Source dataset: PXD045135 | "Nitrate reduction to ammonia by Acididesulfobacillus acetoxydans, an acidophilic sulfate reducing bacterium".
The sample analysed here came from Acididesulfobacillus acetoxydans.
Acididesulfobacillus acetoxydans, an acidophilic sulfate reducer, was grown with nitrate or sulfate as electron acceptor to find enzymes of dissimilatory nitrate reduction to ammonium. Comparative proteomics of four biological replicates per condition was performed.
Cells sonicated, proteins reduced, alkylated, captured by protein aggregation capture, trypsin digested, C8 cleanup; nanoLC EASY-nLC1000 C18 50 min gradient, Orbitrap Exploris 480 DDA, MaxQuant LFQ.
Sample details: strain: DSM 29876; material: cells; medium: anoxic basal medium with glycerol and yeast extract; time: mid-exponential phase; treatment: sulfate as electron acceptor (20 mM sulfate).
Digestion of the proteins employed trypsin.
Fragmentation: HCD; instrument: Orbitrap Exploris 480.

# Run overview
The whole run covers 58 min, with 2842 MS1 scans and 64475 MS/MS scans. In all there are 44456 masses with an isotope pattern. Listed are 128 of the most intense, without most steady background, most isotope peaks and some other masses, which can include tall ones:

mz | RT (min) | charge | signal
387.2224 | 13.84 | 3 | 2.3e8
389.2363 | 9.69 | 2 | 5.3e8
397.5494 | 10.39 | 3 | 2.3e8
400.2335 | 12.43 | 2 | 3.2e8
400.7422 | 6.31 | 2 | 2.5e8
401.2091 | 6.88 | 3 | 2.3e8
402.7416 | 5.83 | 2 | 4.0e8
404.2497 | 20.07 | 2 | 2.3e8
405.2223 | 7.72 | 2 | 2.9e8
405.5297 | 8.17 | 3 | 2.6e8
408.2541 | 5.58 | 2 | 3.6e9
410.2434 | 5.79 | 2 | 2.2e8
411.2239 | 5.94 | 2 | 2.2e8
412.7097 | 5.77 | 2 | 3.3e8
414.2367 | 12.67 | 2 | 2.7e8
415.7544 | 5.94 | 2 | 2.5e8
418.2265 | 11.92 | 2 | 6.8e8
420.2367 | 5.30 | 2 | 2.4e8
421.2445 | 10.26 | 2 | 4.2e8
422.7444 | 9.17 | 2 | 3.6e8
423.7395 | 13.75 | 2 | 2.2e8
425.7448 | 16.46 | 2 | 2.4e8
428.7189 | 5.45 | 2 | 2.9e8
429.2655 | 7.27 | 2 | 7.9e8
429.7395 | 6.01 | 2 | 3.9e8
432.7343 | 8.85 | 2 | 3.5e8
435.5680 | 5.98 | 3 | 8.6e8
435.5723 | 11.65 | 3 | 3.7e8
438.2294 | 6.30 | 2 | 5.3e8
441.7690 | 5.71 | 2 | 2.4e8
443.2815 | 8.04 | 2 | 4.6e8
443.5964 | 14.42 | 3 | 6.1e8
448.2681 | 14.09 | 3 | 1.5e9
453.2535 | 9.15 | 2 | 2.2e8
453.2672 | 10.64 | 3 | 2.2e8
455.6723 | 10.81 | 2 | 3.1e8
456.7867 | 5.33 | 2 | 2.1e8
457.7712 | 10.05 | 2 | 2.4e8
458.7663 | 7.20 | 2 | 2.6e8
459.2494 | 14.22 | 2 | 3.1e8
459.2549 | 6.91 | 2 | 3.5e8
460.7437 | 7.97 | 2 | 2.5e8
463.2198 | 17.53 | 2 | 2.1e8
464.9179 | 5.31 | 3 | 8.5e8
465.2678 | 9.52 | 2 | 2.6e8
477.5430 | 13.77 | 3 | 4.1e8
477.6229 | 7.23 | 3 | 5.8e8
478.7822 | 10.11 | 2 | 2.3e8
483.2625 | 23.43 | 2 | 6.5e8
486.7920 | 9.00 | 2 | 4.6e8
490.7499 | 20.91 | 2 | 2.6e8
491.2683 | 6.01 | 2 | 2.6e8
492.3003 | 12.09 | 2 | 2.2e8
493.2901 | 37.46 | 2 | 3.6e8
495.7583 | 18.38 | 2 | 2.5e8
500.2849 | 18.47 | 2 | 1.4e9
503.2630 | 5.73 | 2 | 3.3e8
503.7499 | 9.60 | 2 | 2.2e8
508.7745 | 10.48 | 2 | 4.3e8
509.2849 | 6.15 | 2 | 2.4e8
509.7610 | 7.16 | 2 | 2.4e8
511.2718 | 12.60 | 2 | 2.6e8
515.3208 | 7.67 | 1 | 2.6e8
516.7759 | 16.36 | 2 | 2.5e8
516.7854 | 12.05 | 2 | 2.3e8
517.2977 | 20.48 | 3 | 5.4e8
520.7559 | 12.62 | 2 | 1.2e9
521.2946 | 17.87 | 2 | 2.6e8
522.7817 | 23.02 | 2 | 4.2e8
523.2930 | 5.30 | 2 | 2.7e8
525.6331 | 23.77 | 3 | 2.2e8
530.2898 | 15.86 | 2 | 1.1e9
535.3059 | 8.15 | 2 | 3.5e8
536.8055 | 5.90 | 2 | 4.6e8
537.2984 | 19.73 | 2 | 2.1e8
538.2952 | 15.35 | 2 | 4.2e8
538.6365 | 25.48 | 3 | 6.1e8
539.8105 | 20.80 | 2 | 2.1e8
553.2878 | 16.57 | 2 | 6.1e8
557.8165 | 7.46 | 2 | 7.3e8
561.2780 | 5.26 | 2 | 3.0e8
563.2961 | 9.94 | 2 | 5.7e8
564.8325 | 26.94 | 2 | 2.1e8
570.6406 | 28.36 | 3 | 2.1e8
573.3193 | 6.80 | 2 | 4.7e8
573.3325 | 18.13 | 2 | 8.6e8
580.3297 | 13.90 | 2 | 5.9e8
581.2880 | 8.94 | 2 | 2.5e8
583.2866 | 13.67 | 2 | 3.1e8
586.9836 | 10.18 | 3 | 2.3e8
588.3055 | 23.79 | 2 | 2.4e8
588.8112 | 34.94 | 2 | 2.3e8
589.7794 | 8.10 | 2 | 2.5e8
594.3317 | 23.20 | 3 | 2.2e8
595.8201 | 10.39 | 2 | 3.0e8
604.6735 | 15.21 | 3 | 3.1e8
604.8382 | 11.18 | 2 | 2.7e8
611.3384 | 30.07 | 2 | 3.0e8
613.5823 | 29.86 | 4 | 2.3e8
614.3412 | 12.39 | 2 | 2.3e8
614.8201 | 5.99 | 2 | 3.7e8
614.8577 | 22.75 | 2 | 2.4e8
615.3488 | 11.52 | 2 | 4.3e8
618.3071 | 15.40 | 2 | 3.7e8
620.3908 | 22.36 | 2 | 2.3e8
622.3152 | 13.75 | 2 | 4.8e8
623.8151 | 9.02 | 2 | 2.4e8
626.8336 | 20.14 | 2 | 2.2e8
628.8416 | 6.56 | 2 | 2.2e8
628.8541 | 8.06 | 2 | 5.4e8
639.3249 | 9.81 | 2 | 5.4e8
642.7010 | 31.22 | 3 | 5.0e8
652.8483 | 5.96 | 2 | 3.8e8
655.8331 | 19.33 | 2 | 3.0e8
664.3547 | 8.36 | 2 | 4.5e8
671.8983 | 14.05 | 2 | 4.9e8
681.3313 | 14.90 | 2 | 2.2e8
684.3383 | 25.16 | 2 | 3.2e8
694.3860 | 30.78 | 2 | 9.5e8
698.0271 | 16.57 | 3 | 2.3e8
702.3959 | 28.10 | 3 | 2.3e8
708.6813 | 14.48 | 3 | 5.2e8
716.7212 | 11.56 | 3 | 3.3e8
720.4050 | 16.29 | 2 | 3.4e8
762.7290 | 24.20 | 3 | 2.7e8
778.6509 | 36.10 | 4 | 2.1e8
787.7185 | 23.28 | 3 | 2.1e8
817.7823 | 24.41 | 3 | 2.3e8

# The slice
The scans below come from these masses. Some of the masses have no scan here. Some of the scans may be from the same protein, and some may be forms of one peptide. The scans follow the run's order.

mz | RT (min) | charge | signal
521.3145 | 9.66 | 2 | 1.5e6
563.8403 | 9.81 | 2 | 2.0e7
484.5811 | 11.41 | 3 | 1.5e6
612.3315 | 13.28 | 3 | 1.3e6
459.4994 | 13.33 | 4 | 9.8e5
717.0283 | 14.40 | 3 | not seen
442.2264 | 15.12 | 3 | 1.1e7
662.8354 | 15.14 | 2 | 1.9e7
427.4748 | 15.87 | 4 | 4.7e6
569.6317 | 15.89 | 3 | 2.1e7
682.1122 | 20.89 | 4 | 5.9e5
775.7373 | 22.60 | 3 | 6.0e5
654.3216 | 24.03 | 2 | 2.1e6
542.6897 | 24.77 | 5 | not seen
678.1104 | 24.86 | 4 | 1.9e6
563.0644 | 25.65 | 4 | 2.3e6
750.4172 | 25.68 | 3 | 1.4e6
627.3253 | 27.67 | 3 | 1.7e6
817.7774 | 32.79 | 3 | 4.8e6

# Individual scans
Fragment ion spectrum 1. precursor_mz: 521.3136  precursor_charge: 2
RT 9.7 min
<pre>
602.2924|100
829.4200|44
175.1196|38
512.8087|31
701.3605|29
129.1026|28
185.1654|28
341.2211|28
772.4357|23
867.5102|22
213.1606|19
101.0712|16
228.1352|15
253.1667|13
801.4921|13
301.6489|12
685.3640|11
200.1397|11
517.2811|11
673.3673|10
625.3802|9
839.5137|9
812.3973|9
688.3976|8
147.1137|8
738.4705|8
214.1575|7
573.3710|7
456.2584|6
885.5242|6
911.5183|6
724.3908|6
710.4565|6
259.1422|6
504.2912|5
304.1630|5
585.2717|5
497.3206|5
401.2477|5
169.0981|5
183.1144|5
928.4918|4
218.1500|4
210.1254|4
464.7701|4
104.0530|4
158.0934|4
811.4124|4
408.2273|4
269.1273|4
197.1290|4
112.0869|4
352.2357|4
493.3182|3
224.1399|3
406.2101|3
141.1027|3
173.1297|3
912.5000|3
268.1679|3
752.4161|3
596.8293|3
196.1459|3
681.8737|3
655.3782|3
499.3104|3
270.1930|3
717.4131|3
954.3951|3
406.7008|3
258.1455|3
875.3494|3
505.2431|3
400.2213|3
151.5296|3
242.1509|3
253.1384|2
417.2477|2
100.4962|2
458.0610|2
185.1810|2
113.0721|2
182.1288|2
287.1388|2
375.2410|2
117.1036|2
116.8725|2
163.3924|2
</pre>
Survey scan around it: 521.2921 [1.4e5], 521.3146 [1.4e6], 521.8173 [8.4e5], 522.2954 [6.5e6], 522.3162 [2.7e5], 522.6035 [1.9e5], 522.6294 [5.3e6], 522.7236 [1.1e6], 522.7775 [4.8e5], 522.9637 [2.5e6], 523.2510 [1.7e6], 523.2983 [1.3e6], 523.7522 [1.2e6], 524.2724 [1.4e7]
Candidates:
  LRVQQIER, 99%
Peaks accounted for: 101.07 -> immonium Q | 112.09 -> immonium R-NH3 | 158.09 -> y1-NH3 | 175.12 -> y1 | 253.17 -> b2-NH3 | 270.19 -> b2 | 287.14 -> y2-NH3 | 304.16 -> y2 | 352.24 -> b3-NH3 | 400.22 -> y3-NH3 | 417.25 -> y3 | 456.26 -> y7-NH3(2+) | 464.77 -> y7(2+) | 497.32 -> b4 | 625.38 -> b5 | 673.37 -> y5 | 738.47 -> b6 | 772.44 -> y6 | 839.51 -> a7 | 867.51 -> b7 | 911.52 -> y7-NH3
Apparently also in the isolation window: IVQVPSNER (2+), giving 213.16 -> b2 | 341.22 -> b3 | 602.29 -> y5 | 701.36 -> y6 | 829.42 -> y7 | 928.49 -> y8

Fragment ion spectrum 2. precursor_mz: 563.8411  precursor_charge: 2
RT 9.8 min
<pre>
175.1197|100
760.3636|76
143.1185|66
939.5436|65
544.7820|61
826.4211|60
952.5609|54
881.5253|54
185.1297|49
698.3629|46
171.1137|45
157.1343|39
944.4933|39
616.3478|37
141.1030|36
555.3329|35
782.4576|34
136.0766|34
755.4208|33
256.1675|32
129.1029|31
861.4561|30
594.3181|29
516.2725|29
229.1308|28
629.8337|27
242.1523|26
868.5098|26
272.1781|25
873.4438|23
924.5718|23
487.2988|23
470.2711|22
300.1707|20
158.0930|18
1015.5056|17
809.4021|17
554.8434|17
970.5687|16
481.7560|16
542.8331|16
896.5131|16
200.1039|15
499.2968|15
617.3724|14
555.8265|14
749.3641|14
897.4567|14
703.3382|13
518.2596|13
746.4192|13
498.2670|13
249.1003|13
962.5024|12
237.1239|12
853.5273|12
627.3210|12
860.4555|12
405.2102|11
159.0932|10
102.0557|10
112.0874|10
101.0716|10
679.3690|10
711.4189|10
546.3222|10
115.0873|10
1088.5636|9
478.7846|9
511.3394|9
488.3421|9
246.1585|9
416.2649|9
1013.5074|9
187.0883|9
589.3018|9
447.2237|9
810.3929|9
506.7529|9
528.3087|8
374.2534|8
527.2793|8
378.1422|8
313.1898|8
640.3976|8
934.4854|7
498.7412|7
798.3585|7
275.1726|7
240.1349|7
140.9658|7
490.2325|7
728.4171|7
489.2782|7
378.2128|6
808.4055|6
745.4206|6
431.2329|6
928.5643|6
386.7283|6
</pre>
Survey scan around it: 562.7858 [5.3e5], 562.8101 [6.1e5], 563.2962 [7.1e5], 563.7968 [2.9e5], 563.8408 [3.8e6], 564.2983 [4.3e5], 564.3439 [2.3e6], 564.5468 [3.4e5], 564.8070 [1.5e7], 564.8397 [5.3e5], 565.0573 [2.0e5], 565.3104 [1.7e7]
Candidates:
  AVALREAAVAR, 99%
Peaks accounted for: 102.06 -> immonium E | 112.09 -> immonium R-NH3 | 143.12 -> a2 | 158.09 -> y1-NH3 | 171.11 -> b2 | 175.12 -> y1 | 229.13 -> y2-NH3 | 242.15 -> b3 | 246.16 -> y2 | 256.17 -> b5(2+) | 313.19 -> int(AAVA) | 378.21 -> y7-NH3(2+) | 386.73 -> y7(2+) | 416.26 -> y4 | 470.27 -> y5-NH3 | 478.78 -> y9(2+) | 487.30 -> y5 | 511.34 -> b5 | 554.84 -> parent-H2O(2+) | 555.33 -> parent-NH3(2+) | 616.35 -> y6 | 711.42 -> b7 | 755.42 -> y7-NH3 | 782.46 -> b8 | 853.53 -> a9 | 868.51 -> y8-NH3 | 881.53 -> b9 | 924.57 -> a10 | 939.54 -> y9-NH3 | 952.56 -> b10

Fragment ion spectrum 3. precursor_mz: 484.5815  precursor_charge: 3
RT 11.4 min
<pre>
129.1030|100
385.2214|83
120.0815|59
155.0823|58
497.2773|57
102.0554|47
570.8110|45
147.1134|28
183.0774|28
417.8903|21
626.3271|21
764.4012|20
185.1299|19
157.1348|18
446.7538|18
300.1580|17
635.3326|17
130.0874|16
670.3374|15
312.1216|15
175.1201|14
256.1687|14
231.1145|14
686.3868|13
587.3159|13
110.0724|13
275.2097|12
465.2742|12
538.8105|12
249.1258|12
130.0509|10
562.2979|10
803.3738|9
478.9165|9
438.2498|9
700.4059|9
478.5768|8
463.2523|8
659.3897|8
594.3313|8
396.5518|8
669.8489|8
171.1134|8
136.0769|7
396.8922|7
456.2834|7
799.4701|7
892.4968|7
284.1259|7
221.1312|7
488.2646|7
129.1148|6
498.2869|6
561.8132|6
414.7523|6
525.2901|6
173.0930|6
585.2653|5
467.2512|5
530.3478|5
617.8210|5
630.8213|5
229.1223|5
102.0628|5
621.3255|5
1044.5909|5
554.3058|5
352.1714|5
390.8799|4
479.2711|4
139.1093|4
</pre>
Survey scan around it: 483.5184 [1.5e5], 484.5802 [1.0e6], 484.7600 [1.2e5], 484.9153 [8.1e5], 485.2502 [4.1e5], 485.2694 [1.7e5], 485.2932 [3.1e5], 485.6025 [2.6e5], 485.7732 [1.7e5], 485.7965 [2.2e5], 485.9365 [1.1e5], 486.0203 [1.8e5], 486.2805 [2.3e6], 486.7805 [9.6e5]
Candidates:
  [Gln->pyro-Glu]-QAEFTKDM[Oxidation]NLKK, 99%
Peaks accounted for: 102.06 -> immonium E | 120.08 -> immonium F | 129.10 -> y1-H2O | 130.09 -> y1-NH3 | 147.11 -> y1 | 155.08 -> a2 | 183.08 -> b2 | 275.21 -> y2 | 284.13 -> a3 | 312.12 -> b3 | 414.75 -> y7-CH4SO(2+) | 446.75 -> y7(2+) | 465.27 -> y8-CH4SO(2+) | 478.58 -> parent-H2O(3+) | 497.28 -> y8(2+) | 538.81 -> y9-CH4SO(2+) | 562.30 -> y9-NH3(2+) | 570.81 -> y9(2+) | 626.33 -> y10-H2O(2+) | 635.33 -> y10(2+) | 700.41 -> y6-CH4SO | 764.40 -> y6 | 892.50 -> y7

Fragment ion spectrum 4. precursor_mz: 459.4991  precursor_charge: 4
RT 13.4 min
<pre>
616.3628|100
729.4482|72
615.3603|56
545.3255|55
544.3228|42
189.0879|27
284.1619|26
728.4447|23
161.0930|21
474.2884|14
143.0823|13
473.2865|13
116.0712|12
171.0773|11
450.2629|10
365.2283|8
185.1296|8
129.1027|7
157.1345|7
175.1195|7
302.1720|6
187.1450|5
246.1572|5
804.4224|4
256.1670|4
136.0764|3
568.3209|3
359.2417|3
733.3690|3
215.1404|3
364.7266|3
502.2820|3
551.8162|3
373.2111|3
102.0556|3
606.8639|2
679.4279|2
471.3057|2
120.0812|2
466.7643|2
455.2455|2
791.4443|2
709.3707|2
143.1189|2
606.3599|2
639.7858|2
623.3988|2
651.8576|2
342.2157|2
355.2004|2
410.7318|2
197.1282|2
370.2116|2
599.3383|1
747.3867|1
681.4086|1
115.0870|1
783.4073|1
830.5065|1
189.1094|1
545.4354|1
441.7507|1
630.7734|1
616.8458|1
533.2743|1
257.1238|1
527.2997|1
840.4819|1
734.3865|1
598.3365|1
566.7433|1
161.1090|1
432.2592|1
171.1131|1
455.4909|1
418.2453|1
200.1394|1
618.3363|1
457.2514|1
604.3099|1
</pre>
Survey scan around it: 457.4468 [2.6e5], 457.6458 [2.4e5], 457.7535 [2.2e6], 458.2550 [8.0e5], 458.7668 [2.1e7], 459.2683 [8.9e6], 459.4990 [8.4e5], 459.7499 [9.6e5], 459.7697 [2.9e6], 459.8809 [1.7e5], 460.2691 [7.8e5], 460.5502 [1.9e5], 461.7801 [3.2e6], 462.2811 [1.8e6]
Candidates:
  KAAFDAEVAKATAEKER, 90%
Peaks accounted for: 102.06 -> immonium E | 120.08 -> immonium F | 175.12 -> y1 | 200.14 -> b2 | 418.25 -> b4 | 432.26 -> y3 | 455.25 -> parent-NH3(4+) | 466.76 -> y8(2+) | 502.28 -> y9(2+) | 533.27 -> b5 | 551.82 -> y10(2+) | 604.31 -> b6 | 651.86 -> y12(2+) | 709.37 -> y13(2+) | 804.42 -> y7
Apparently also in the isolation window: STLAANLAR (2+), giving 189.09 -> b2 | 246.16 -> y2 | 302.17 -> b3 | 359.24 -> y3 | 373.21 -> b4 | 473.29 -> y4 | 544.32 -> y5 | 615.36 -> y6 | 728.44 -> y7

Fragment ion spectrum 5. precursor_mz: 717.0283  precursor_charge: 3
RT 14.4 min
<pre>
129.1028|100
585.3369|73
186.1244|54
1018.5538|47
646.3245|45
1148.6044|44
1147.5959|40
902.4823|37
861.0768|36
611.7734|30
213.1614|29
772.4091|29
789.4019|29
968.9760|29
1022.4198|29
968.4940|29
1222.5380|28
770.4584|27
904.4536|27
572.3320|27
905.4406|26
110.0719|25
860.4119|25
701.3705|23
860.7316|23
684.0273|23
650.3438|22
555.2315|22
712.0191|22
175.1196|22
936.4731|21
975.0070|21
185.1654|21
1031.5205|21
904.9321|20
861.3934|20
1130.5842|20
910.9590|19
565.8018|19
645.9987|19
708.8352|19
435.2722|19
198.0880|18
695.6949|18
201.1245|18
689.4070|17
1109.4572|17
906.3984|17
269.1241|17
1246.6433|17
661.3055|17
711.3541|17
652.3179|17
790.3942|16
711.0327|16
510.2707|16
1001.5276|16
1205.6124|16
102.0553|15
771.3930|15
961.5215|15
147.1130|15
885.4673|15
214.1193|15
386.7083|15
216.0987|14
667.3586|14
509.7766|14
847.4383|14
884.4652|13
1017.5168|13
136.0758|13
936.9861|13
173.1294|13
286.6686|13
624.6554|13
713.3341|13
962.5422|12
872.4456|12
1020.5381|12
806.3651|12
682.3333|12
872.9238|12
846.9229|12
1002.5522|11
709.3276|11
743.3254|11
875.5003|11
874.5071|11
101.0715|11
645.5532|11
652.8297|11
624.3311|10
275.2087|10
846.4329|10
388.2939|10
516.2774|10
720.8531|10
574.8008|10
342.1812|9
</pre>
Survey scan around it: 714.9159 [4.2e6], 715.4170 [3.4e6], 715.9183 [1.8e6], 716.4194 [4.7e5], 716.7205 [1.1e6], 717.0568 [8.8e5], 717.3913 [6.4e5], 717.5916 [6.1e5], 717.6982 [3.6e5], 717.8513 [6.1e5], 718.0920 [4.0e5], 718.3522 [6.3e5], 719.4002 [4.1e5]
Candidates:
  NVKDGNDYIVNM[Oxidation]GKPEIAR, 90%
Peaks accounted for: 102.06 -> immonium E | 136.08 -> immonium Y | 175.12 -> y1 | 186.12 -> a2 | 214.12 -> b2 | 516.28 -> y9(2+) | 565.80 -> y10(2+) | 585.34 -> y5 | 695.69 -> parent-CH4SO(3+) | 711.03 -> parent-H2O(3+) | 711.35 -> parent-NH3(3+) | 743.33 -> b7 | 770.46 -> y7 | 846.92 -> y15(2+) | 904.45 -> y16(2+) | 906.40 -> b8 | 968.49 -> y17(2+) | 1031.52 -> y9 | 1130.58 -> y10
Apparently also in the isolation window: VTKEETTIVEGSGQTAEIKK (3+), giving 147.11 -> y1 | 201.12 -> b2 | 275.21 -> y2 | 388.29 -> y3 | 789.40 -> b7 | 874.51 -> y8 | 902.48 -> b8 | 1018.55 -> y10 | 1147.60 -> y11

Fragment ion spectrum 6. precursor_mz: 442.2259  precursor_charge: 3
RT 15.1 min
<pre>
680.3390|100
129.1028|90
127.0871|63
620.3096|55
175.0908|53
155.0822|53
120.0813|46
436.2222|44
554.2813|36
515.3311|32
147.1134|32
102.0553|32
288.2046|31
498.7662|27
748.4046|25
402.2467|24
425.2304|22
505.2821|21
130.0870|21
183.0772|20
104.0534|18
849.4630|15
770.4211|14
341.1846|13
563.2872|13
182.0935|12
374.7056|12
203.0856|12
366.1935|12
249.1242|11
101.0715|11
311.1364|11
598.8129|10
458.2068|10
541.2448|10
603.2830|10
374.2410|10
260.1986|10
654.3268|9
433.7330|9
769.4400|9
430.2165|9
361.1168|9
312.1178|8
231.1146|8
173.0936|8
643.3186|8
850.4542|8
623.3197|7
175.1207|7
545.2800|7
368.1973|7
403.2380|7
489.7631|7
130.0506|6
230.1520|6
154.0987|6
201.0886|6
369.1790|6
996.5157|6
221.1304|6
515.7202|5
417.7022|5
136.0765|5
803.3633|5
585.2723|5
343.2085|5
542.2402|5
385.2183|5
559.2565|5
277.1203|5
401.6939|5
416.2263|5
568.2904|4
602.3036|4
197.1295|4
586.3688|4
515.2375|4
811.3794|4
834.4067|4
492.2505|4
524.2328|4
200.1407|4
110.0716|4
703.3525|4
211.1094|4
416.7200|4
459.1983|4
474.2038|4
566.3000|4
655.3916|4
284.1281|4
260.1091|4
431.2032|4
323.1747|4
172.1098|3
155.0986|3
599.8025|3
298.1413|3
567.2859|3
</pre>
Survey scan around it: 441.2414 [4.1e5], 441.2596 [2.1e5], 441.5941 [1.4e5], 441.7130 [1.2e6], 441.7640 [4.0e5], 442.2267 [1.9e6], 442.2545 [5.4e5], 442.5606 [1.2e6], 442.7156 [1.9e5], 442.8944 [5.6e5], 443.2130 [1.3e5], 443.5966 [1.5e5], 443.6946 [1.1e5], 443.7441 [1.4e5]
Candidates:
  QAEFTKDMNLK, 99%
Peaks accounted for: 101.07 -> a1 | 102.06 -> immonium E | 104.05 -> immonium M | 120.08 -> immonium F | 129.10 -> y1-H2O | 130.09 -> y1-NH3 | 147.11 -> y1 | 172.11 -> a2 | 173.09 -> int(AE-CO) | 182.09 -> b2-H2O | 183.08 -> b2-NH3 | 201.09 -> int(AE) | 221.13 -> int(FT-CO) | 230.15 -> int(TK) | 231.11 -> int(FT-H2O) | 249.12 -> int(FT) | 260.20 -> y2 | 277.12 -> int(EF) | 311.14 -> b3-H2O | 312.12 -> b3-NH3 | 361.12 -> int(DMN) | 366.19 -> y6-NH3(2+) | 374.24 -> y3 | 374.71 -> y6(2+) | 401.69 -> b7-H2O(2+) | 416.23 -> y7-H2O(2+) | 416.72 -> y7-NH3(2+) | 425.23 -> y7(2+) | 436.22 -> parent-H2O(3+) | 458.21 -> b4-H2O | 474.20 -> int(DMNL) | 489.76 -> y8-H2O(2+) | 492.25 -> int(FTKD) | 498.77 -> y8(2+) | 505.28 -> y4 | 524.23 -> b9-H2O(2+) | 554.28 -> y9-H2O(2+) | 559.26 -> b5-H2O | 563.29 -> y9(2+) | 602.30 -> y5-H2O | 603.28 -> y5-NH3 | 620.31 -> y5 | 748.40 -> y6 | 803.36 -> b7-NH3 | 996.52 -> y8

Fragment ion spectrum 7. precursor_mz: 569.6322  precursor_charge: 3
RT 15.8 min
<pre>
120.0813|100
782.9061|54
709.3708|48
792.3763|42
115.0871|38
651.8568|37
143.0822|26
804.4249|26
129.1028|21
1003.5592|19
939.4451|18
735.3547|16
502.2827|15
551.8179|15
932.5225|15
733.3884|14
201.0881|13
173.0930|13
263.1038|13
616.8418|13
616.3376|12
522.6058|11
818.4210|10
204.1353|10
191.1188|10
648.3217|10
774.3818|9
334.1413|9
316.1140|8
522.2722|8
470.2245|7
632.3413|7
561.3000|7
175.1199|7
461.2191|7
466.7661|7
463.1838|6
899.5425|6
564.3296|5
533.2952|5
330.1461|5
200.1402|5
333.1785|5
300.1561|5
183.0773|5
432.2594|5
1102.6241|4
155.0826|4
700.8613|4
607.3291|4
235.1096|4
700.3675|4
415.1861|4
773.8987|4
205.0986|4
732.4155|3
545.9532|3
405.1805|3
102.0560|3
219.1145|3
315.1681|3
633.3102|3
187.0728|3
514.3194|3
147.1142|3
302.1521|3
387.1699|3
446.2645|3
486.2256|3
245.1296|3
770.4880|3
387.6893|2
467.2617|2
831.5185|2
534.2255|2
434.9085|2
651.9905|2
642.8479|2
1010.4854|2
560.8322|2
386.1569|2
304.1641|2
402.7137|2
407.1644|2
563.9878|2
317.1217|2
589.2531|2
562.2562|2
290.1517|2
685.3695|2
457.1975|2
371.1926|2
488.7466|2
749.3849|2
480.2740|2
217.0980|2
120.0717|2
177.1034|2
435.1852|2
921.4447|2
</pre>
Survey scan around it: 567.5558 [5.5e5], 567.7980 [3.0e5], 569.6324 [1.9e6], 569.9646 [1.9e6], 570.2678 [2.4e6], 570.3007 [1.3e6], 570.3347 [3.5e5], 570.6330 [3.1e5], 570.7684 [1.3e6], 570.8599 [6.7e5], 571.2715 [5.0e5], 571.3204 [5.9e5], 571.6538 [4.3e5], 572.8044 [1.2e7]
Compared with scan 4, this peptide measures about 128.09 Da lighter. The peaks in common include that scan's y1, y3, y7, y8(2+), y9(2+), y10(2+), y12(2+) and y13(2+). Shifted by that mass: that scan's b4 to 290.15 (b3 here), b5 to 405.18 (b4 here).
Candidates:
  AAFDAEVAKATAEKER, 99%
Peaks accounted for: 102.06 -> immonium E | 115.09 -> a2 | 120.08 -> immonium F | 143.08 -> b2 | 155.08 -> int(AT-H2O) | 173.09 -> int(AT) | 175.12 -> y1 | 187.07 -> int(DA) | 191.12 -> int(AF-CO) | 200.14 -> int(AK) | 219.11 -> int(AF) | 235.11 -> int(FD-CO) | 263.10 -> int(FD) | 290.15 -> b3 | 300.16 -> int(AEV) | 304.16 -> y2 | 316.11 -> int(DAE) | 334.14 -> int(AFD) | 371.19 -> int(AEVA) | 387.17 -> b4-H2O | 402.71 -> y7(2+) | 405.18 -> b4 | 415.19 -> int(DAEV) | 432.26 -> y3 | 463.18 -> int(FDAE) | 466.77 -> y8(2+) | 502.28 -> y9(2+) | 522.27 -> y14(3+) | 522.61 -> y14(3+) iso1 | 545.95 -> y15(3+) | 551.82 -> y10(2+) | 561.30 -> y4 | 607.33 -> y11-H2O(2+) | 616.34 -> y11(2+) | 616.84 -> y11(2+) iso1 | 632.34 -> y5 | 642.85 -> y12-H2O(2+) | 651.86 -> y12(2+) | 700.37 -> y13-H2O(2+) | 700.86 -> y13-NH3(2+) | 709.37 -> y13(2+) | 733.39 -> y6 | 773.90 -> y14-H2O(2+) | 782.91 -> y14(2+) | 804.42 -> y7 | 818.42 -> y15(2+) | 932.52 -> y8 | 1003.56 -> y9 | 1102.62 -> y10
Apparently also in the isolation window: EAFGSDSLEGK (2+), giving 147.11 -> y1 | 201.09 -> b2 | 204.14 -> y2 | 333.18 -> y3 | 446.26 -> y4 | 533.30 -> y5 | 648.32 -> y6 | 735.35 -> y7 | 792.38 -> y8 | 939.45 -> y9 | 1010.49 -> y10

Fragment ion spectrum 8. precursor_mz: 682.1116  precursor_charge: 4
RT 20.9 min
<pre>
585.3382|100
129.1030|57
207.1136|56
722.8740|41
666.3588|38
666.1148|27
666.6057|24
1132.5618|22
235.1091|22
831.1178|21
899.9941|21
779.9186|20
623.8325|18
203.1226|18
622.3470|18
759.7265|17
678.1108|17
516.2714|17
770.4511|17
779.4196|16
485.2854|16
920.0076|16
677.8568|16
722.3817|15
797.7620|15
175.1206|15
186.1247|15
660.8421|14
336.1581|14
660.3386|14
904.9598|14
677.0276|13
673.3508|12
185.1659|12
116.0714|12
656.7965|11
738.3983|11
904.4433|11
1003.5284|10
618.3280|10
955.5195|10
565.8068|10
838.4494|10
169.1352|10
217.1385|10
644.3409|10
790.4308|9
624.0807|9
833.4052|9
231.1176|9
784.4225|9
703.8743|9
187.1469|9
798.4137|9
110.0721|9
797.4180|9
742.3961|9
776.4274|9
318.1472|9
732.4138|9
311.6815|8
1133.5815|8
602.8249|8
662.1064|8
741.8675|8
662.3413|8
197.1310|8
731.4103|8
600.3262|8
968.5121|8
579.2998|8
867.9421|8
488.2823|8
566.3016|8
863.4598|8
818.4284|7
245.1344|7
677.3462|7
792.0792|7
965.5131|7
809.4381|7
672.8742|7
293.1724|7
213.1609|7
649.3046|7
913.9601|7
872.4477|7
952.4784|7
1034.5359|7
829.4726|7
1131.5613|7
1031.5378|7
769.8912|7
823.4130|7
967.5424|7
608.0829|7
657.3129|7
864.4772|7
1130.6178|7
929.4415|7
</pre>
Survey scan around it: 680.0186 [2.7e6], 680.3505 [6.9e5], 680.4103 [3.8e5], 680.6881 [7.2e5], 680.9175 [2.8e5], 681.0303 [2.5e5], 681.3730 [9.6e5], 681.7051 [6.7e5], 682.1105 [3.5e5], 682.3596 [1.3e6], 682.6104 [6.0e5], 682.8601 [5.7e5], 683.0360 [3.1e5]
Against scan 5, the neutral mass is about 576.35 Da heavier. Recurring here: that scan's y1, y5, y7, y9, y9(2+), y10(2+) and y16(2+).
Candidates:
  SFTIKNVKDGNDYIVNM[Oxidation]GKPEIAR, 99%
Peaks accounted for: 175.12 -> y1 | 207.11 -> a2 | 235.11 -> b2 | 293.17 -> y5(2+) | 318.15 -> b3-H2O | 336.16 -> b3 | 488.28 -> y4 | 516.27 -> y9(2+) | 565.81 -> y10(2+) | 585.34 -> y5 | 602.82 -> b11(2+) | 622.35 -> y11(2+) | 660.34 -> b12(2+) | 660.84 -> b12(2+) iso1 | 677.86 -> parent-NH3(4+) | 678.11 -> parent-NH3(4+) iso1 | 703.87 -> y12(2+) | 741.87 -> b13(2+) | 759.73 -> y20(3+) | 770.45 -> y7 | 797.42 -> y21(3+) | 798.41 -> b14(2+) | 818.43 -> y14(2+) | 831.12 -> y22(3+) | 904.44 -> y16(2+) | 904.96 -> b16(2+) | 967.54 -> y9-CH4SO | 1031.54 -> y9 | 1130.62 -> y10

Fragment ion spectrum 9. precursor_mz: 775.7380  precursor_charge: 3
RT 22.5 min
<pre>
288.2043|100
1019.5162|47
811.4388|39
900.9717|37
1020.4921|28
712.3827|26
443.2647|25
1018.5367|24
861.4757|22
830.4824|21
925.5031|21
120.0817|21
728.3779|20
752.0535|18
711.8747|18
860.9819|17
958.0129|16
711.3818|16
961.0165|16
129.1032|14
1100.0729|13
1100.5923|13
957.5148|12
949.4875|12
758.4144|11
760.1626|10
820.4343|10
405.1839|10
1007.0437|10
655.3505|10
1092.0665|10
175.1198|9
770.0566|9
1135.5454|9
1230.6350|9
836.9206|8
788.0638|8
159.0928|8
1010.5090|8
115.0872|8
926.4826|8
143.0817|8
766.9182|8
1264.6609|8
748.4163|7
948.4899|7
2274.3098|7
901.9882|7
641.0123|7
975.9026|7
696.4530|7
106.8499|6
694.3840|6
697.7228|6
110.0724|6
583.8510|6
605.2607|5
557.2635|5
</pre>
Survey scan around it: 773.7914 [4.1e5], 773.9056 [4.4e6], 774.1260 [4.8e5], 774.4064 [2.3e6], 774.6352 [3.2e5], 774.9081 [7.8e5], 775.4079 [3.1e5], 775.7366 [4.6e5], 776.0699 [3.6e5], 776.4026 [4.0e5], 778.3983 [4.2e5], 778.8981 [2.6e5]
Relative to scan 7, this peptide measures about 618.32 Da heavier. The peaks in common include that scan's b2, b4 and y1. Shifted by that mass, divided by the ion's charge: scan 7's y7(2+) to 711.87 (y12(2+) here), y9(2+) to 811.44 (y14(2+) here), y10(2+) to 860.98 (y15(2+) here), y11(2+) to 925.50 (y16(2+) here), y12(2+) to 961.02 (y17(2+) here).
Candidates:
  AAFDAEVAKATAEKERAYDIR, 90%
Peaks accounted for: 115.09 -> a2 | 120.08 -> immonium F | 143.08 -> b2 | 175.12 -> y1 | 288.20 -> y2 | 405.18 -> b4 | 605.26 -> b6 | 711.87 -> y12(2+) | 712.38 -> y12(2+) iso1 | 728.38 -> y19(3+) | 752.05 -> y20(3+) | 766.92 -> y13-H2O(2+) | 770.06 -> parent-NH3(3+) | 811.44 -> y14(2+) | 860.98 -> y15(2+) | 861.48 -> y15(2+) iso1 | 925.50 -> y16(2+) | 961.02 -> y17(2+) | 1010.51 -> b19-H2O(2+) | 1018.54 -> y18(2+) | 1019.52 -> b19(2+) | 1092.07 -> y19(2+)

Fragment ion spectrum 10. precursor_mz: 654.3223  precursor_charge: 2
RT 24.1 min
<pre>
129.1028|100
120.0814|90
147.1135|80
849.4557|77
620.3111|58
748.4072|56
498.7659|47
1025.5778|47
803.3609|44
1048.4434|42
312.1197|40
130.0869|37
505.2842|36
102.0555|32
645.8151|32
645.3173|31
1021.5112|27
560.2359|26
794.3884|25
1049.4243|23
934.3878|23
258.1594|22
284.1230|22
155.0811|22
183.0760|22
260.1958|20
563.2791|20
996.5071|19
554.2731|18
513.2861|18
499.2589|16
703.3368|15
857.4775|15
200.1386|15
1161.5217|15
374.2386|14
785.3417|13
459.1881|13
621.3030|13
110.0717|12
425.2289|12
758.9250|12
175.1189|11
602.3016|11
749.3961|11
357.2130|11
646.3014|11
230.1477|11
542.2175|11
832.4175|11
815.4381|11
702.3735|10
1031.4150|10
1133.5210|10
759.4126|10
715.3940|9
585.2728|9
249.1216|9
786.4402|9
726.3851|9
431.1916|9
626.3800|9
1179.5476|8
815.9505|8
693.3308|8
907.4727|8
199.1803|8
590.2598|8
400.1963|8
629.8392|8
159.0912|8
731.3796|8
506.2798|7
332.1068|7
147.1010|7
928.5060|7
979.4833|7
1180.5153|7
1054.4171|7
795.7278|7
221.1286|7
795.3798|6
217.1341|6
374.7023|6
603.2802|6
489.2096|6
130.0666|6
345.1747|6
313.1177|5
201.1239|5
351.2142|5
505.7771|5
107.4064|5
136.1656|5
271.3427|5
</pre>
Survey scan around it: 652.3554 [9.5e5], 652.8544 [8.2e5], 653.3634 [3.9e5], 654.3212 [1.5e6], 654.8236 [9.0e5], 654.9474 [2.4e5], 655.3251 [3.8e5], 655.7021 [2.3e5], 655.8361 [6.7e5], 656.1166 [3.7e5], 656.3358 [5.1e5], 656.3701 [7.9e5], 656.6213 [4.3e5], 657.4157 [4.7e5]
Against scan 6, this peptide measures about 17.03 Da lighter. Recurring here: scan 6's y4, y5, y6, y6(2+), y7(2+), y8, y8(2+) and y9(2+).
Candidates:
  [Gln->pyro-Glu]-QAEFTKDMNLK, 99%
Peaks accounted for: 102.06 -> immonium E | 120.08 -> immonium F | 129.10 -> y1-H2O | 130.09 -> y1-NH3 | 147.11 -> y1 | 155.08 -> a2 | 183.08 -> b2 | 221.13 -> int(FT-CO) | 249.12 -> int(FT) | 260.20 -> y2 | 284.12 -> a3 | 312.12 -> b3 | 345.17 -> int(TKD) | 357.21 -> y3-NH3 | 374.24 -> y3 | 374.70 -> y6(2+) | 425.23 -> y7(2+) | 431.19 -> a4 | 459.19 -> b4 | 489.21 -> int(KDMN) | 498.77 -> y8(2+) | 505.28 -> y4 | 542.22 -> b5-H2O | 554.27 -> y9-H2O(2+) | 560.24 -> b5 | 563.28 -> y9(2+) | 602.30 -> y5-H2O | 603.28 -> y5-NH3 | 620.31 -> y5 | 645.32 -> parent-H2O(2+) | 645.82 -> parent-NH3(2+) | 731.38 -> y6-NH3 | 748.41 -> y6 | 785.34 -> b7-H2O | 803.36 -> b7 | 832.42 -> y7-NH3 | 849.46 -> y7 | 934.39 -> b8 | 979.48 -> y8-NH3 | 996.51 -> y8 | 1031.42 -> b9-NH3 | 1048.44 -> b9 | 1161.52 -> b10

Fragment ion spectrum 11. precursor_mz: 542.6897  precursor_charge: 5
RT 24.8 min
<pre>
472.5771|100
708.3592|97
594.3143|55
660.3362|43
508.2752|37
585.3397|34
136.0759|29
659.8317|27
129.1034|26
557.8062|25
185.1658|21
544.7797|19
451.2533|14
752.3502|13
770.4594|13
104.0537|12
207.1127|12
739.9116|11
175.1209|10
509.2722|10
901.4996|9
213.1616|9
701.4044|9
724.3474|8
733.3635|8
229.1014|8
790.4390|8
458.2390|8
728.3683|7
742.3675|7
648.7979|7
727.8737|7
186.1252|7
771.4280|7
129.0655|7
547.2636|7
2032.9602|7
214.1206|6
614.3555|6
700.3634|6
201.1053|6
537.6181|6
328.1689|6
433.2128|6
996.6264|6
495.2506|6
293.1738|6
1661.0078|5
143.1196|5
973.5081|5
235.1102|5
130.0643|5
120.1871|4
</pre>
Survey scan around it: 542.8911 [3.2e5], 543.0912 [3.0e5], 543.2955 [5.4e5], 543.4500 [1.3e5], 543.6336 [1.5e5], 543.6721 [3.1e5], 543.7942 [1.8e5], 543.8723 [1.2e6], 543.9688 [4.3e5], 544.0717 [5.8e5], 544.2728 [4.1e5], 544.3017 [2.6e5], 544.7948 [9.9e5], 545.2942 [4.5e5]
Relative to scan 8, this peptide measures about 16.01 Da lighter. The peaks in common include that scan's b2, b12(2+), y1, y5, y5(2+) and y7. Shifted by that mass, divided by the ion's charge: scan 8's y9(2+) to 508.28, y10(2+) to 557.81, y11(2+) to 614.36.
Candidates:
  SFTIKNVKDGNDYIVNMGKPEIAR, 90%
Peaks accounted for: 104.05 -> immonium M | 136.08 -> immonium Y | 175.12 -> y1 | 207.11 -> a2 | 235.11 -> b2 | 293.17 -> y5(2+) | 451.25 -> y8(2+) | 508.28 -> y9(2+) | 557.81 -> y10(2+) | 585.34 -> y5 | 594.31 -> b11-NH3(2+) | 614.36 -> y11(2+) | 660.34 -> b12(2+) | 733.36 -> b13-NH3(2+) | 770.46 -> y7 | 901.50 -> y8

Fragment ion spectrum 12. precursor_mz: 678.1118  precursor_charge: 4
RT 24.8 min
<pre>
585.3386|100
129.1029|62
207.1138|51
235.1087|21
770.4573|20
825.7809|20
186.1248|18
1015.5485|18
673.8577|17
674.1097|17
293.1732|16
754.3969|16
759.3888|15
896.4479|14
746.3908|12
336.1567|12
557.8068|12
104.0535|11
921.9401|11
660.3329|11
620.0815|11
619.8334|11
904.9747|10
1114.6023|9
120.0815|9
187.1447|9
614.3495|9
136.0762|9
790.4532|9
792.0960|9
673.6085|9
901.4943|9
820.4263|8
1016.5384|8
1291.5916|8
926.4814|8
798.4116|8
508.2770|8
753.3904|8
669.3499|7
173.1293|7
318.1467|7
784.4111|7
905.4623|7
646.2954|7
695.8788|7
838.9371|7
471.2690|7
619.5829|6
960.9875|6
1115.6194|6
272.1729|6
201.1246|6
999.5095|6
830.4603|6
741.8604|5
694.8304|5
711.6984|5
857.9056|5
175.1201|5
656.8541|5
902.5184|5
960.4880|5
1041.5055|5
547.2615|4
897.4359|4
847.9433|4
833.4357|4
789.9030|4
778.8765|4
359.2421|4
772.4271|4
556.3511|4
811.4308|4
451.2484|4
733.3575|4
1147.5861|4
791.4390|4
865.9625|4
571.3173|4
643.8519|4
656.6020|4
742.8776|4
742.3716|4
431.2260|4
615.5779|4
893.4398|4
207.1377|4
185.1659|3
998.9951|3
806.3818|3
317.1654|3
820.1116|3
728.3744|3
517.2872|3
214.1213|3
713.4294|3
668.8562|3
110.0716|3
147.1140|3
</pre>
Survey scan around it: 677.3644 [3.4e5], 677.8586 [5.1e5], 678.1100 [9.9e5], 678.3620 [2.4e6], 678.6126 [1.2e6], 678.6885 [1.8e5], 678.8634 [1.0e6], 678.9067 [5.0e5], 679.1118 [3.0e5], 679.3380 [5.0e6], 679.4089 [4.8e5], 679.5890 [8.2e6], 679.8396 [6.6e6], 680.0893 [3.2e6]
Same neutral mass as scan 11, at another charge and at about the same time. Recurring here: scan 11's y5, y5(2+), y7, y8, y8(2+), y9(2+), y10(2+) and y11(2+).
Candidates:
  SFTIKNVKDGNDYIVNMGKPEIAR, 99%
Peaks accounted for: 104.05 -> immonium M | 120.08 -> immonium F | 136.08 -> immonium Y | 175.12 -> y1 | 186.12 -> int(GK) | 207.11 -> a2 | 214.12 -> int(NV) | 235.11 -> b2 | 293.17 -> y5(2+) | 317.17 -> int(MGK) | 318.15 -> b3-H2O | 336.16 -> b3 | 359.24 -> y3 | 431.23 -> b4-H2O | 451.25 -> y8(2+) | 508.28 -> y9(2+) | 517.29 -> b9(2+) | 557.81 -> y10(2+) | 585.34 -> y5 | 614.35 -> y11(2+) | 619.58 -> y22(4+) | 619.83 -> y22(4+) iso1 | 620.08 -> y22(4+) iso2 | 660.33 -> b12(2+) | 673.61 -> parent-H2O(4+) | 673.86 -> parent-NH3(4+) | 674.11 -> parent-NH3(4+) iso1 | 695.88 -> y12(2+) | 711.70 -> y19(3+) | 713.43 -> y6 | 733.36 -> b13-NH3(2+) | 741.86 -> b13(2+) | 753.39 -> y13(2+) | 754.40 -> y20(3+) | 770.46 -> y7 | 772.43 -> b7-H2O | 789.90 -> b14-NH3(2+) | 790.45 -> b7 | 792.10 -> y21(3+) | 798.41 -> b14(2+) | 825.78 -> y22(3+) | 838.94 -> y15(2+) | 847.94 -> b15(2+) | 896.45 -> y16(2+) | 901.49 -> y8 | 904.97 -> b16(2+) | 960.49 -> y17(2+) | 960.99 -> y17(2+) iso1 | 999.00 -> b18(2+) | 1015.55 -> y9 | 1016.54 -> b9-NH3 | 1114.60 -> y10

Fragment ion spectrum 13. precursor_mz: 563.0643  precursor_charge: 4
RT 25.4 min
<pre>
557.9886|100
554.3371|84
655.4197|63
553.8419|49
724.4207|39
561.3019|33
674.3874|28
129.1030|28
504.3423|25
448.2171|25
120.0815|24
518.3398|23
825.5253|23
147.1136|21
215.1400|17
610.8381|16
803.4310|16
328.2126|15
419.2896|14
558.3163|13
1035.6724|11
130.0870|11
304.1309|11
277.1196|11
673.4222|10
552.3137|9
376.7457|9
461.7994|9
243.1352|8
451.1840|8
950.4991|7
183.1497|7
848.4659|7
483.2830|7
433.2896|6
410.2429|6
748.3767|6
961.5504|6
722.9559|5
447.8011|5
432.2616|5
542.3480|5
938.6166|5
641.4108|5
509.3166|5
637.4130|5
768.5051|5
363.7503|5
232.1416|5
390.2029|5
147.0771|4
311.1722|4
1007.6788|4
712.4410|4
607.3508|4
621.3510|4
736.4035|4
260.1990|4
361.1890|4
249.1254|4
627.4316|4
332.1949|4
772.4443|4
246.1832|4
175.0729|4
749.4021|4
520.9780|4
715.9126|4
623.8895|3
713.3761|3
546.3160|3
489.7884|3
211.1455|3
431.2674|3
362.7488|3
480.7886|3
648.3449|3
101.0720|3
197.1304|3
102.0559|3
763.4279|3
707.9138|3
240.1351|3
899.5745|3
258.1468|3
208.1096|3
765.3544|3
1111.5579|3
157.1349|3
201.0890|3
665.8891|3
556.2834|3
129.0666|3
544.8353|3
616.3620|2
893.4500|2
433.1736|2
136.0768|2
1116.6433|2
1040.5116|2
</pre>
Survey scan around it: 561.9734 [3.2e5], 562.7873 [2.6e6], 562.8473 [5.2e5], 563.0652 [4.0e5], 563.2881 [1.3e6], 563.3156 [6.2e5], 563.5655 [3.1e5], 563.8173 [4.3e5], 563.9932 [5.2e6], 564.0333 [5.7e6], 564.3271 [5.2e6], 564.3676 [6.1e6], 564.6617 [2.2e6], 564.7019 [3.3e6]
Candidates:
  IKKEAAIAEAIAFKETEMQK, 90%
Peaks accounted for: 101.07 -> immonium Q | 102.06 -> immonium E | 120.08 -> immonium F | 129.10 -> y1-H2O | 130.09 -> y1-NH3 | 147.11 -> y1 | 258.15 -> y2-NH3 | 556.28 -> y9(2+) | 641.41 -> b6 | 648.34 -> y11(2+) | 748.38 -> y13(2+) | 765.35 -> y6 | 825.53 -> b8 | 893.45 -> y7 | 1040.51 -> y8 | 1111.56 -> y9
Apparently also in the isolation window: SSFELLSEGR (2+), giving 175.07 -> b2 | 232.14 -> y2 | 361.19 -> y3 | 448.22 -> y4 | 451.18 -> b4 | 561.30 -> y5 | 674.39 -> y6 | 803.43 -> y7 | 950.50 -> y8

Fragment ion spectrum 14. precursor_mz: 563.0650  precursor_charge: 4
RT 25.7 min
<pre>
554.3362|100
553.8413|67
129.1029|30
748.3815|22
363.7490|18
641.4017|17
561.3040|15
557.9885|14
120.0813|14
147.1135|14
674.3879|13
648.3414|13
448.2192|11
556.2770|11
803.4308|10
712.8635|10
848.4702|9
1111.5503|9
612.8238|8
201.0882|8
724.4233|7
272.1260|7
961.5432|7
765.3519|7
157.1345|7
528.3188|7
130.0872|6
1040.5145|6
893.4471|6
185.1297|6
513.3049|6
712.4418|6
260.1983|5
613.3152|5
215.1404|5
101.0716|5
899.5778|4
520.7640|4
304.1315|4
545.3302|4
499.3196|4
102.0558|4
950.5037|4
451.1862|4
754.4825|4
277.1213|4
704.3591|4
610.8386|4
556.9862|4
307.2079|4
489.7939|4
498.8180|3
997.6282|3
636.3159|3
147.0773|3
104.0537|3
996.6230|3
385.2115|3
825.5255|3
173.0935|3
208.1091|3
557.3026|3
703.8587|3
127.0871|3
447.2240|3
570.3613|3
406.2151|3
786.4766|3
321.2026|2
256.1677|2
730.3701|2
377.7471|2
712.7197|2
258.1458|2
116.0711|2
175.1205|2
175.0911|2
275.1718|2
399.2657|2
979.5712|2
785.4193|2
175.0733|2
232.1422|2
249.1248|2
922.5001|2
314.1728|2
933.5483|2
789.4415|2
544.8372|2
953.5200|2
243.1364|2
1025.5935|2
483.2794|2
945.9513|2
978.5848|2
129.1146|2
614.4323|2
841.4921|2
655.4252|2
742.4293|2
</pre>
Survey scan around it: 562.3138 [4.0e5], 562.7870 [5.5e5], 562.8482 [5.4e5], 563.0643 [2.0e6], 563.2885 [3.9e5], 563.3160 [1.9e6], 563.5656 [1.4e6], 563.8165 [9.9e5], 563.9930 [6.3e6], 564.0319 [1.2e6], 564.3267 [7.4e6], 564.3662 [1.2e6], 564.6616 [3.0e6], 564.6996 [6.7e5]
The same precursor as scan 13 and at about the same time. Recurring here: that scan's y1, y6, y7, y8, y9, y9(2+), y11(2+) and y13(2+).
Candidates:
  IKKEAAIAEAIAFKETEMQK, 99%
Peaks accounted for: 101.07 -> immonium Q | 102.06 -> immonium E | 104.05 -> immonium M | 120.08 -> immonium F | 129.10 -> y1-H2O | 130.09 -> y1-NH3 | 147.11 -> y1 | 256.17 -> int(AAI) | 258.15 -> y2-NH3 | 272.13 -> int(EAA) | 275.17 -> y2 | 314.17 -> int(IAE) | 321.20 -> b6(2+) | 377.75 -> b7(2+) | 385.21 -> int(EAAI) | 406.22 -> y3 | 447.22 -> y7(2+) | 499.32 -> b4 | 513.30 -> b10(2+) | 520.76 -> y8(2+) | 556.28 -> y9(2+) | 570.36 -> b5 | 612.82 -> y10(2+) | 641.40 -> b6 | 648.34 -> y11(2+) | 703.86 -> y12-H2O(2+) | 704.36 -> y12-H2O(2+) iso1 | 712.72 -> y19(3+) | 712.86 -> y12(2+) | 748.38 -> y13(2+) | 754.48 -> b7 | 765.35 -> y6 | 825.53 -> b8 | 893.45 -> y7 | 922.50 -> b17(2+) | 1025.59 -> b10 | 1040.51 -> y8 | 1111.55 -> y9
Apparently also in the isolation window: SSFELLSEGR (2+), giving 175.07 -> b2 | 175.12 -> y1 | 232.14 -> y2 | 448.22 -> y4 | 451.19 -> b4 | 561.30 -> y5 | 674.39 -> y6 | 803.43 -> y7 | 950.50 -> y8

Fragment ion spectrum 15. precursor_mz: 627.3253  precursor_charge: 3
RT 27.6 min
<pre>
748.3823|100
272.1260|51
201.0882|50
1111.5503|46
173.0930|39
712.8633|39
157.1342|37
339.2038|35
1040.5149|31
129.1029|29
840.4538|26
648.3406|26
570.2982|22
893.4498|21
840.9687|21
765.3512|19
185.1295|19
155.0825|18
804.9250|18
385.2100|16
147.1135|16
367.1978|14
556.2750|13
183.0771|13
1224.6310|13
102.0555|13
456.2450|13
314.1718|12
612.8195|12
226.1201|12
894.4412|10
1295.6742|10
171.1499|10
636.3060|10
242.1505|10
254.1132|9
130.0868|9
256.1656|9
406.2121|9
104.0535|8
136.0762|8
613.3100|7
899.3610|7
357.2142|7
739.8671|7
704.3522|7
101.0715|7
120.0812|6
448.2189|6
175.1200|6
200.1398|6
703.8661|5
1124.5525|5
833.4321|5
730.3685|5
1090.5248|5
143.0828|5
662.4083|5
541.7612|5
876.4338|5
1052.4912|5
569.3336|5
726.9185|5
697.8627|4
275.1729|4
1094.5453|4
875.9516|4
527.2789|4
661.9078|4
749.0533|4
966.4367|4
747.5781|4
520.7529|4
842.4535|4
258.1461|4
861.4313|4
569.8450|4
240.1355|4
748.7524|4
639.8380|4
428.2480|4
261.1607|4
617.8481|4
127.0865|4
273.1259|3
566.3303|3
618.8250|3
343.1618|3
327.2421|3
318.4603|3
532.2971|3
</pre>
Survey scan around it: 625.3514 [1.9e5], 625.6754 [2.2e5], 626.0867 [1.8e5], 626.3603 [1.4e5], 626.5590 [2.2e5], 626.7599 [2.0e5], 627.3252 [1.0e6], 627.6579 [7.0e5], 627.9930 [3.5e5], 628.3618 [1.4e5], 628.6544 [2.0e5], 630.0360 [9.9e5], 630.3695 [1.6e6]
Against scan 13, this peptide measures about 369.27 Da lighter. The peaks in common include that scan's y1, y6, y7, y8, y9, y9(2+), y11(2+) and y13(2+). Shifted by that mass: scan 13's b8 to 456.25 (b5 here).
Candidates:
  EAAIAEAIAFKETEMQK, 99%
Peaks accounted for: 101.07 -> immonium Q | 102.06 -> a1 | 104.05 -> immonium M | 120.08 -> immonium F | 129.10 -> y1-H2O | 130.09 -> y1-NH3 | 143.08 -> int(AA) | 147.11 -> y1 | 157.13 -> int(AI-CO) | 173.09 -> a2 | 183.08 -> b2-H2O | 185.13 -> int(AI) | 201.09 -> b2 | 254.11 -> b3-H2O | 256.17 -> int(AAI) | 258.15 -> y2-NH3 | 272.13 -> b3 | 275.17 -> y2 | 314.17 -> int(IAE) | 357.21 -> a4 | 367.20 -> b4-H2O | 385.21 -> b4 | 406.21 -> y3 | 456.25 -> b5 | 556.28 -> y9(2+) | 612.82 -> y10(2+) | 636.31 -> y5 | 648.34 -> y11(2+) | 704.35 -> y12-NH3(2+) | 712.86 -> y12(2+) | 739.87 -> y13-NH3(2+) | 748.38 -> y13(2+) | 765.35 -> y6 | 804.93 -> y14(2+) | 840.45 -> b9 | 875.95 -> y16(2+) | 893.45 -> y7 | 1040.51 -> y8 | 1111.55 -> y9 | 1224.63 -> y10 | 1295.67 -> y11

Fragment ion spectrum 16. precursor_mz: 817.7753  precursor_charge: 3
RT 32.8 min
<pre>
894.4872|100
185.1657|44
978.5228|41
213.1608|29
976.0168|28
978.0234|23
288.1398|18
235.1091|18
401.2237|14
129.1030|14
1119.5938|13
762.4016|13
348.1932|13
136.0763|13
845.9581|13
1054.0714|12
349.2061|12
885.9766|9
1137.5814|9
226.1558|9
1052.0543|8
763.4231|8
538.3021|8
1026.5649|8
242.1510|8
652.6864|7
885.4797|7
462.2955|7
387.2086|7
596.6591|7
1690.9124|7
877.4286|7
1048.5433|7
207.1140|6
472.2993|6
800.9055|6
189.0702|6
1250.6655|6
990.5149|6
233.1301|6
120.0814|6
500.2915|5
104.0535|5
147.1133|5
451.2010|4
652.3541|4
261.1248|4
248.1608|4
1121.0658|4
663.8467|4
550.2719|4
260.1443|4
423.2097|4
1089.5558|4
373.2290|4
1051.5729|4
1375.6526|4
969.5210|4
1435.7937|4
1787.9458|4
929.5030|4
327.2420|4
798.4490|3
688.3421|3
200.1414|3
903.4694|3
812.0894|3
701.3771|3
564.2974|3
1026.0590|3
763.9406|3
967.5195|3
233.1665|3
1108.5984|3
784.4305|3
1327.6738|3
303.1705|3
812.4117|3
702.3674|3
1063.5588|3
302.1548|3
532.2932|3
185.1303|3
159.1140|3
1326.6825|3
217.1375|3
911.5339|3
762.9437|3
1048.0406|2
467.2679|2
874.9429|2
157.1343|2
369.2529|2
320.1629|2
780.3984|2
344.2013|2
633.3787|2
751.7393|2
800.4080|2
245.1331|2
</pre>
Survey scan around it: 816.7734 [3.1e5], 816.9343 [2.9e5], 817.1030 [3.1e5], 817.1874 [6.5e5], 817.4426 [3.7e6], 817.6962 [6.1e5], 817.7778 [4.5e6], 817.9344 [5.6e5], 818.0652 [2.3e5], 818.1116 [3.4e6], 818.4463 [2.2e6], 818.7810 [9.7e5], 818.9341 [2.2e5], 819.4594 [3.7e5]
Candidates:
  VIMGVYPPSAGKIFLDGQDITTK at M+1, 90%
Peaks accounted for: 104.05 -> immonium M | 120.08 -> immonium F | 129.10 -> y1-H2O | 136.08 -> immonium Y | 147.11 -> y1 | 185.17 -> a2 | 189.07 -> int(MG) | 213.16 -> b2 | 217.14 -> int(IM-CO) | 233.13 -> int(YP-CO) | 245.13 -> int(IM) | 248.16 -> y2 | 261.12 -> int(YP) | 288.14 -> int(MGV) | 302.15 -> int(IMG) | 320.16 -> int(GVY) | 344.20 -> b3 | 349.21 -> y3 | 373.23 -> a4 | 401.22 -> b4 | 451.20 -> int(MGVY) | 462.30 -> y4 | 472.30 -> a5 | 500.29 -> b5 | 538.30 -> int(PPSAGK) | 762.40 -> y7 | 845.96 -> y16(2+) | 877.43 -> y8 | 885.48 -> y17-H2O(2+) | 885.98 -> y17-NH3(2+) | 894.49 -> y17(2+) | 976.02 -> y18(2+) | 990.51 -> y9 | 1051.57 -> b20(2+) | 1054.07 -> y20(2+) | 1119.59 -> y21(2+) | 1137.58 -> y10 | 1250.67 -> y11 | 1435.79 -> y13 | 1690.91 -> y16 | 1787.95 -> y17

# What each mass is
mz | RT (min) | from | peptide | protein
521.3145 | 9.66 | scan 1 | LRVQQIER | Flotillin, C-terminal domain protein (A0A8S0WWC2)
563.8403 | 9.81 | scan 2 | AVALREAAVAR | Flotillin, C-terminal domain protein (A0A8S0WWC2)
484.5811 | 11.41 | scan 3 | [Gln->pyro-Glu]-QAEFTKDM[Oxidation]NLKK | Flotillin, C-terminal domain protein (A0A8S0WWC2)
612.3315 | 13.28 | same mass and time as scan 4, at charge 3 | KAAFDAEVAKATAEKER | Flotillin, C-terminal domain protein (A0A8S0WWC2)
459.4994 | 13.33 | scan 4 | KAAFDAEVAKATAEKER | Flotillin, C-terminal domain protein (A0A8S0WWC2)
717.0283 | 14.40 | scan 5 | NVKDGNDYIVNM[Oxidation]GKPEIAR | Flotillin, C-terminal domain protein (A0A8S0WWC2)
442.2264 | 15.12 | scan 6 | QAEFTKDMNLK | Flotillin, C-terminal domain protein (A0A8S0WWC2)
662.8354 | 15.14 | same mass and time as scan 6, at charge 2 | QAEFTKDMNLK | Flotillin, C-terminal domain protein (A0A8S0WWC2)
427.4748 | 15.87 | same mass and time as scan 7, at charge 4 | AAFDAEVAKATAEKER | Flotillin, C-terminal domain protein (A0A8S0WWC2)
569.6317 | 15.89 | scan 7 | AAFDAEVAKATAEKER | Flotillin, C-terminal domain protein (A0A8S0WWC2)
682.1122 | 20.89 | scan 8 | SFTIKNVKDGNDYIVNM[Oxidation]GKPEIAR | Flotillin, C-terminal domain protein (A0A8S0WWC2)
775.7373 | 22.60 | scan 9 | AAFDAEVAKATAEKERAYDIR | Flotillin, C-terminal domain protein (A0A8S0WWC2)
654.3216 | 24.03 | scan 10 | [Gln->pyro-Glu]-QAEFTKDMNLK | Flotillin, C-terminal domain protein (A0A8S0WWC2)
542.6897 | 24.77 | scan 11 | SFTIKNVKDGNDYIVNMGKPEIAR | Flotillin, C-terminal domain protein (A0A8S0WWC2)
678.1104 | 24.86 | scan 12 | SFTIKNVKDGNDYIVNMGKPEIAR | Flotillin, C-terminal domain protein (A0A8S0WWC2)
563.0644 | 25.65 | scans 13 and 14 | IKKEAAIAEAIAFKETEMQK | Flotillin, C-terminal domain protein (A0A8S0WWC2)
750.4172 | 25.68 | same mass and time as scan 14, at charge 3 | IKKEAAIAEAIAFKETEMQK | Flotillin, C-terminal domain protein (A0A8S0WWC2)
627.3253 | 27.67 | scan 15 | EAAIAEAIAFKETEMQK | Flotillin, C-terminal domain protein (A0A8S0WWC2)
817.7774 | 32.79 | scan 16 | VIMGVYPPSAGKIFLDGQDITTK at M+1 | ABC transporter (A0A8S0X5K1)

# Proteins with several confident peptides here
- Scans 1, 2, 3, 4, 5, 6, 7, 8, 9, 10, 11, 12, 13, 14 and 15: 11 peptides of Flotillin, C-terminal domain protein (DEACI_0823, A0A8S0WWC2). These scans cover residues 172-226, 244-276 and 289-296 of its 504 residues.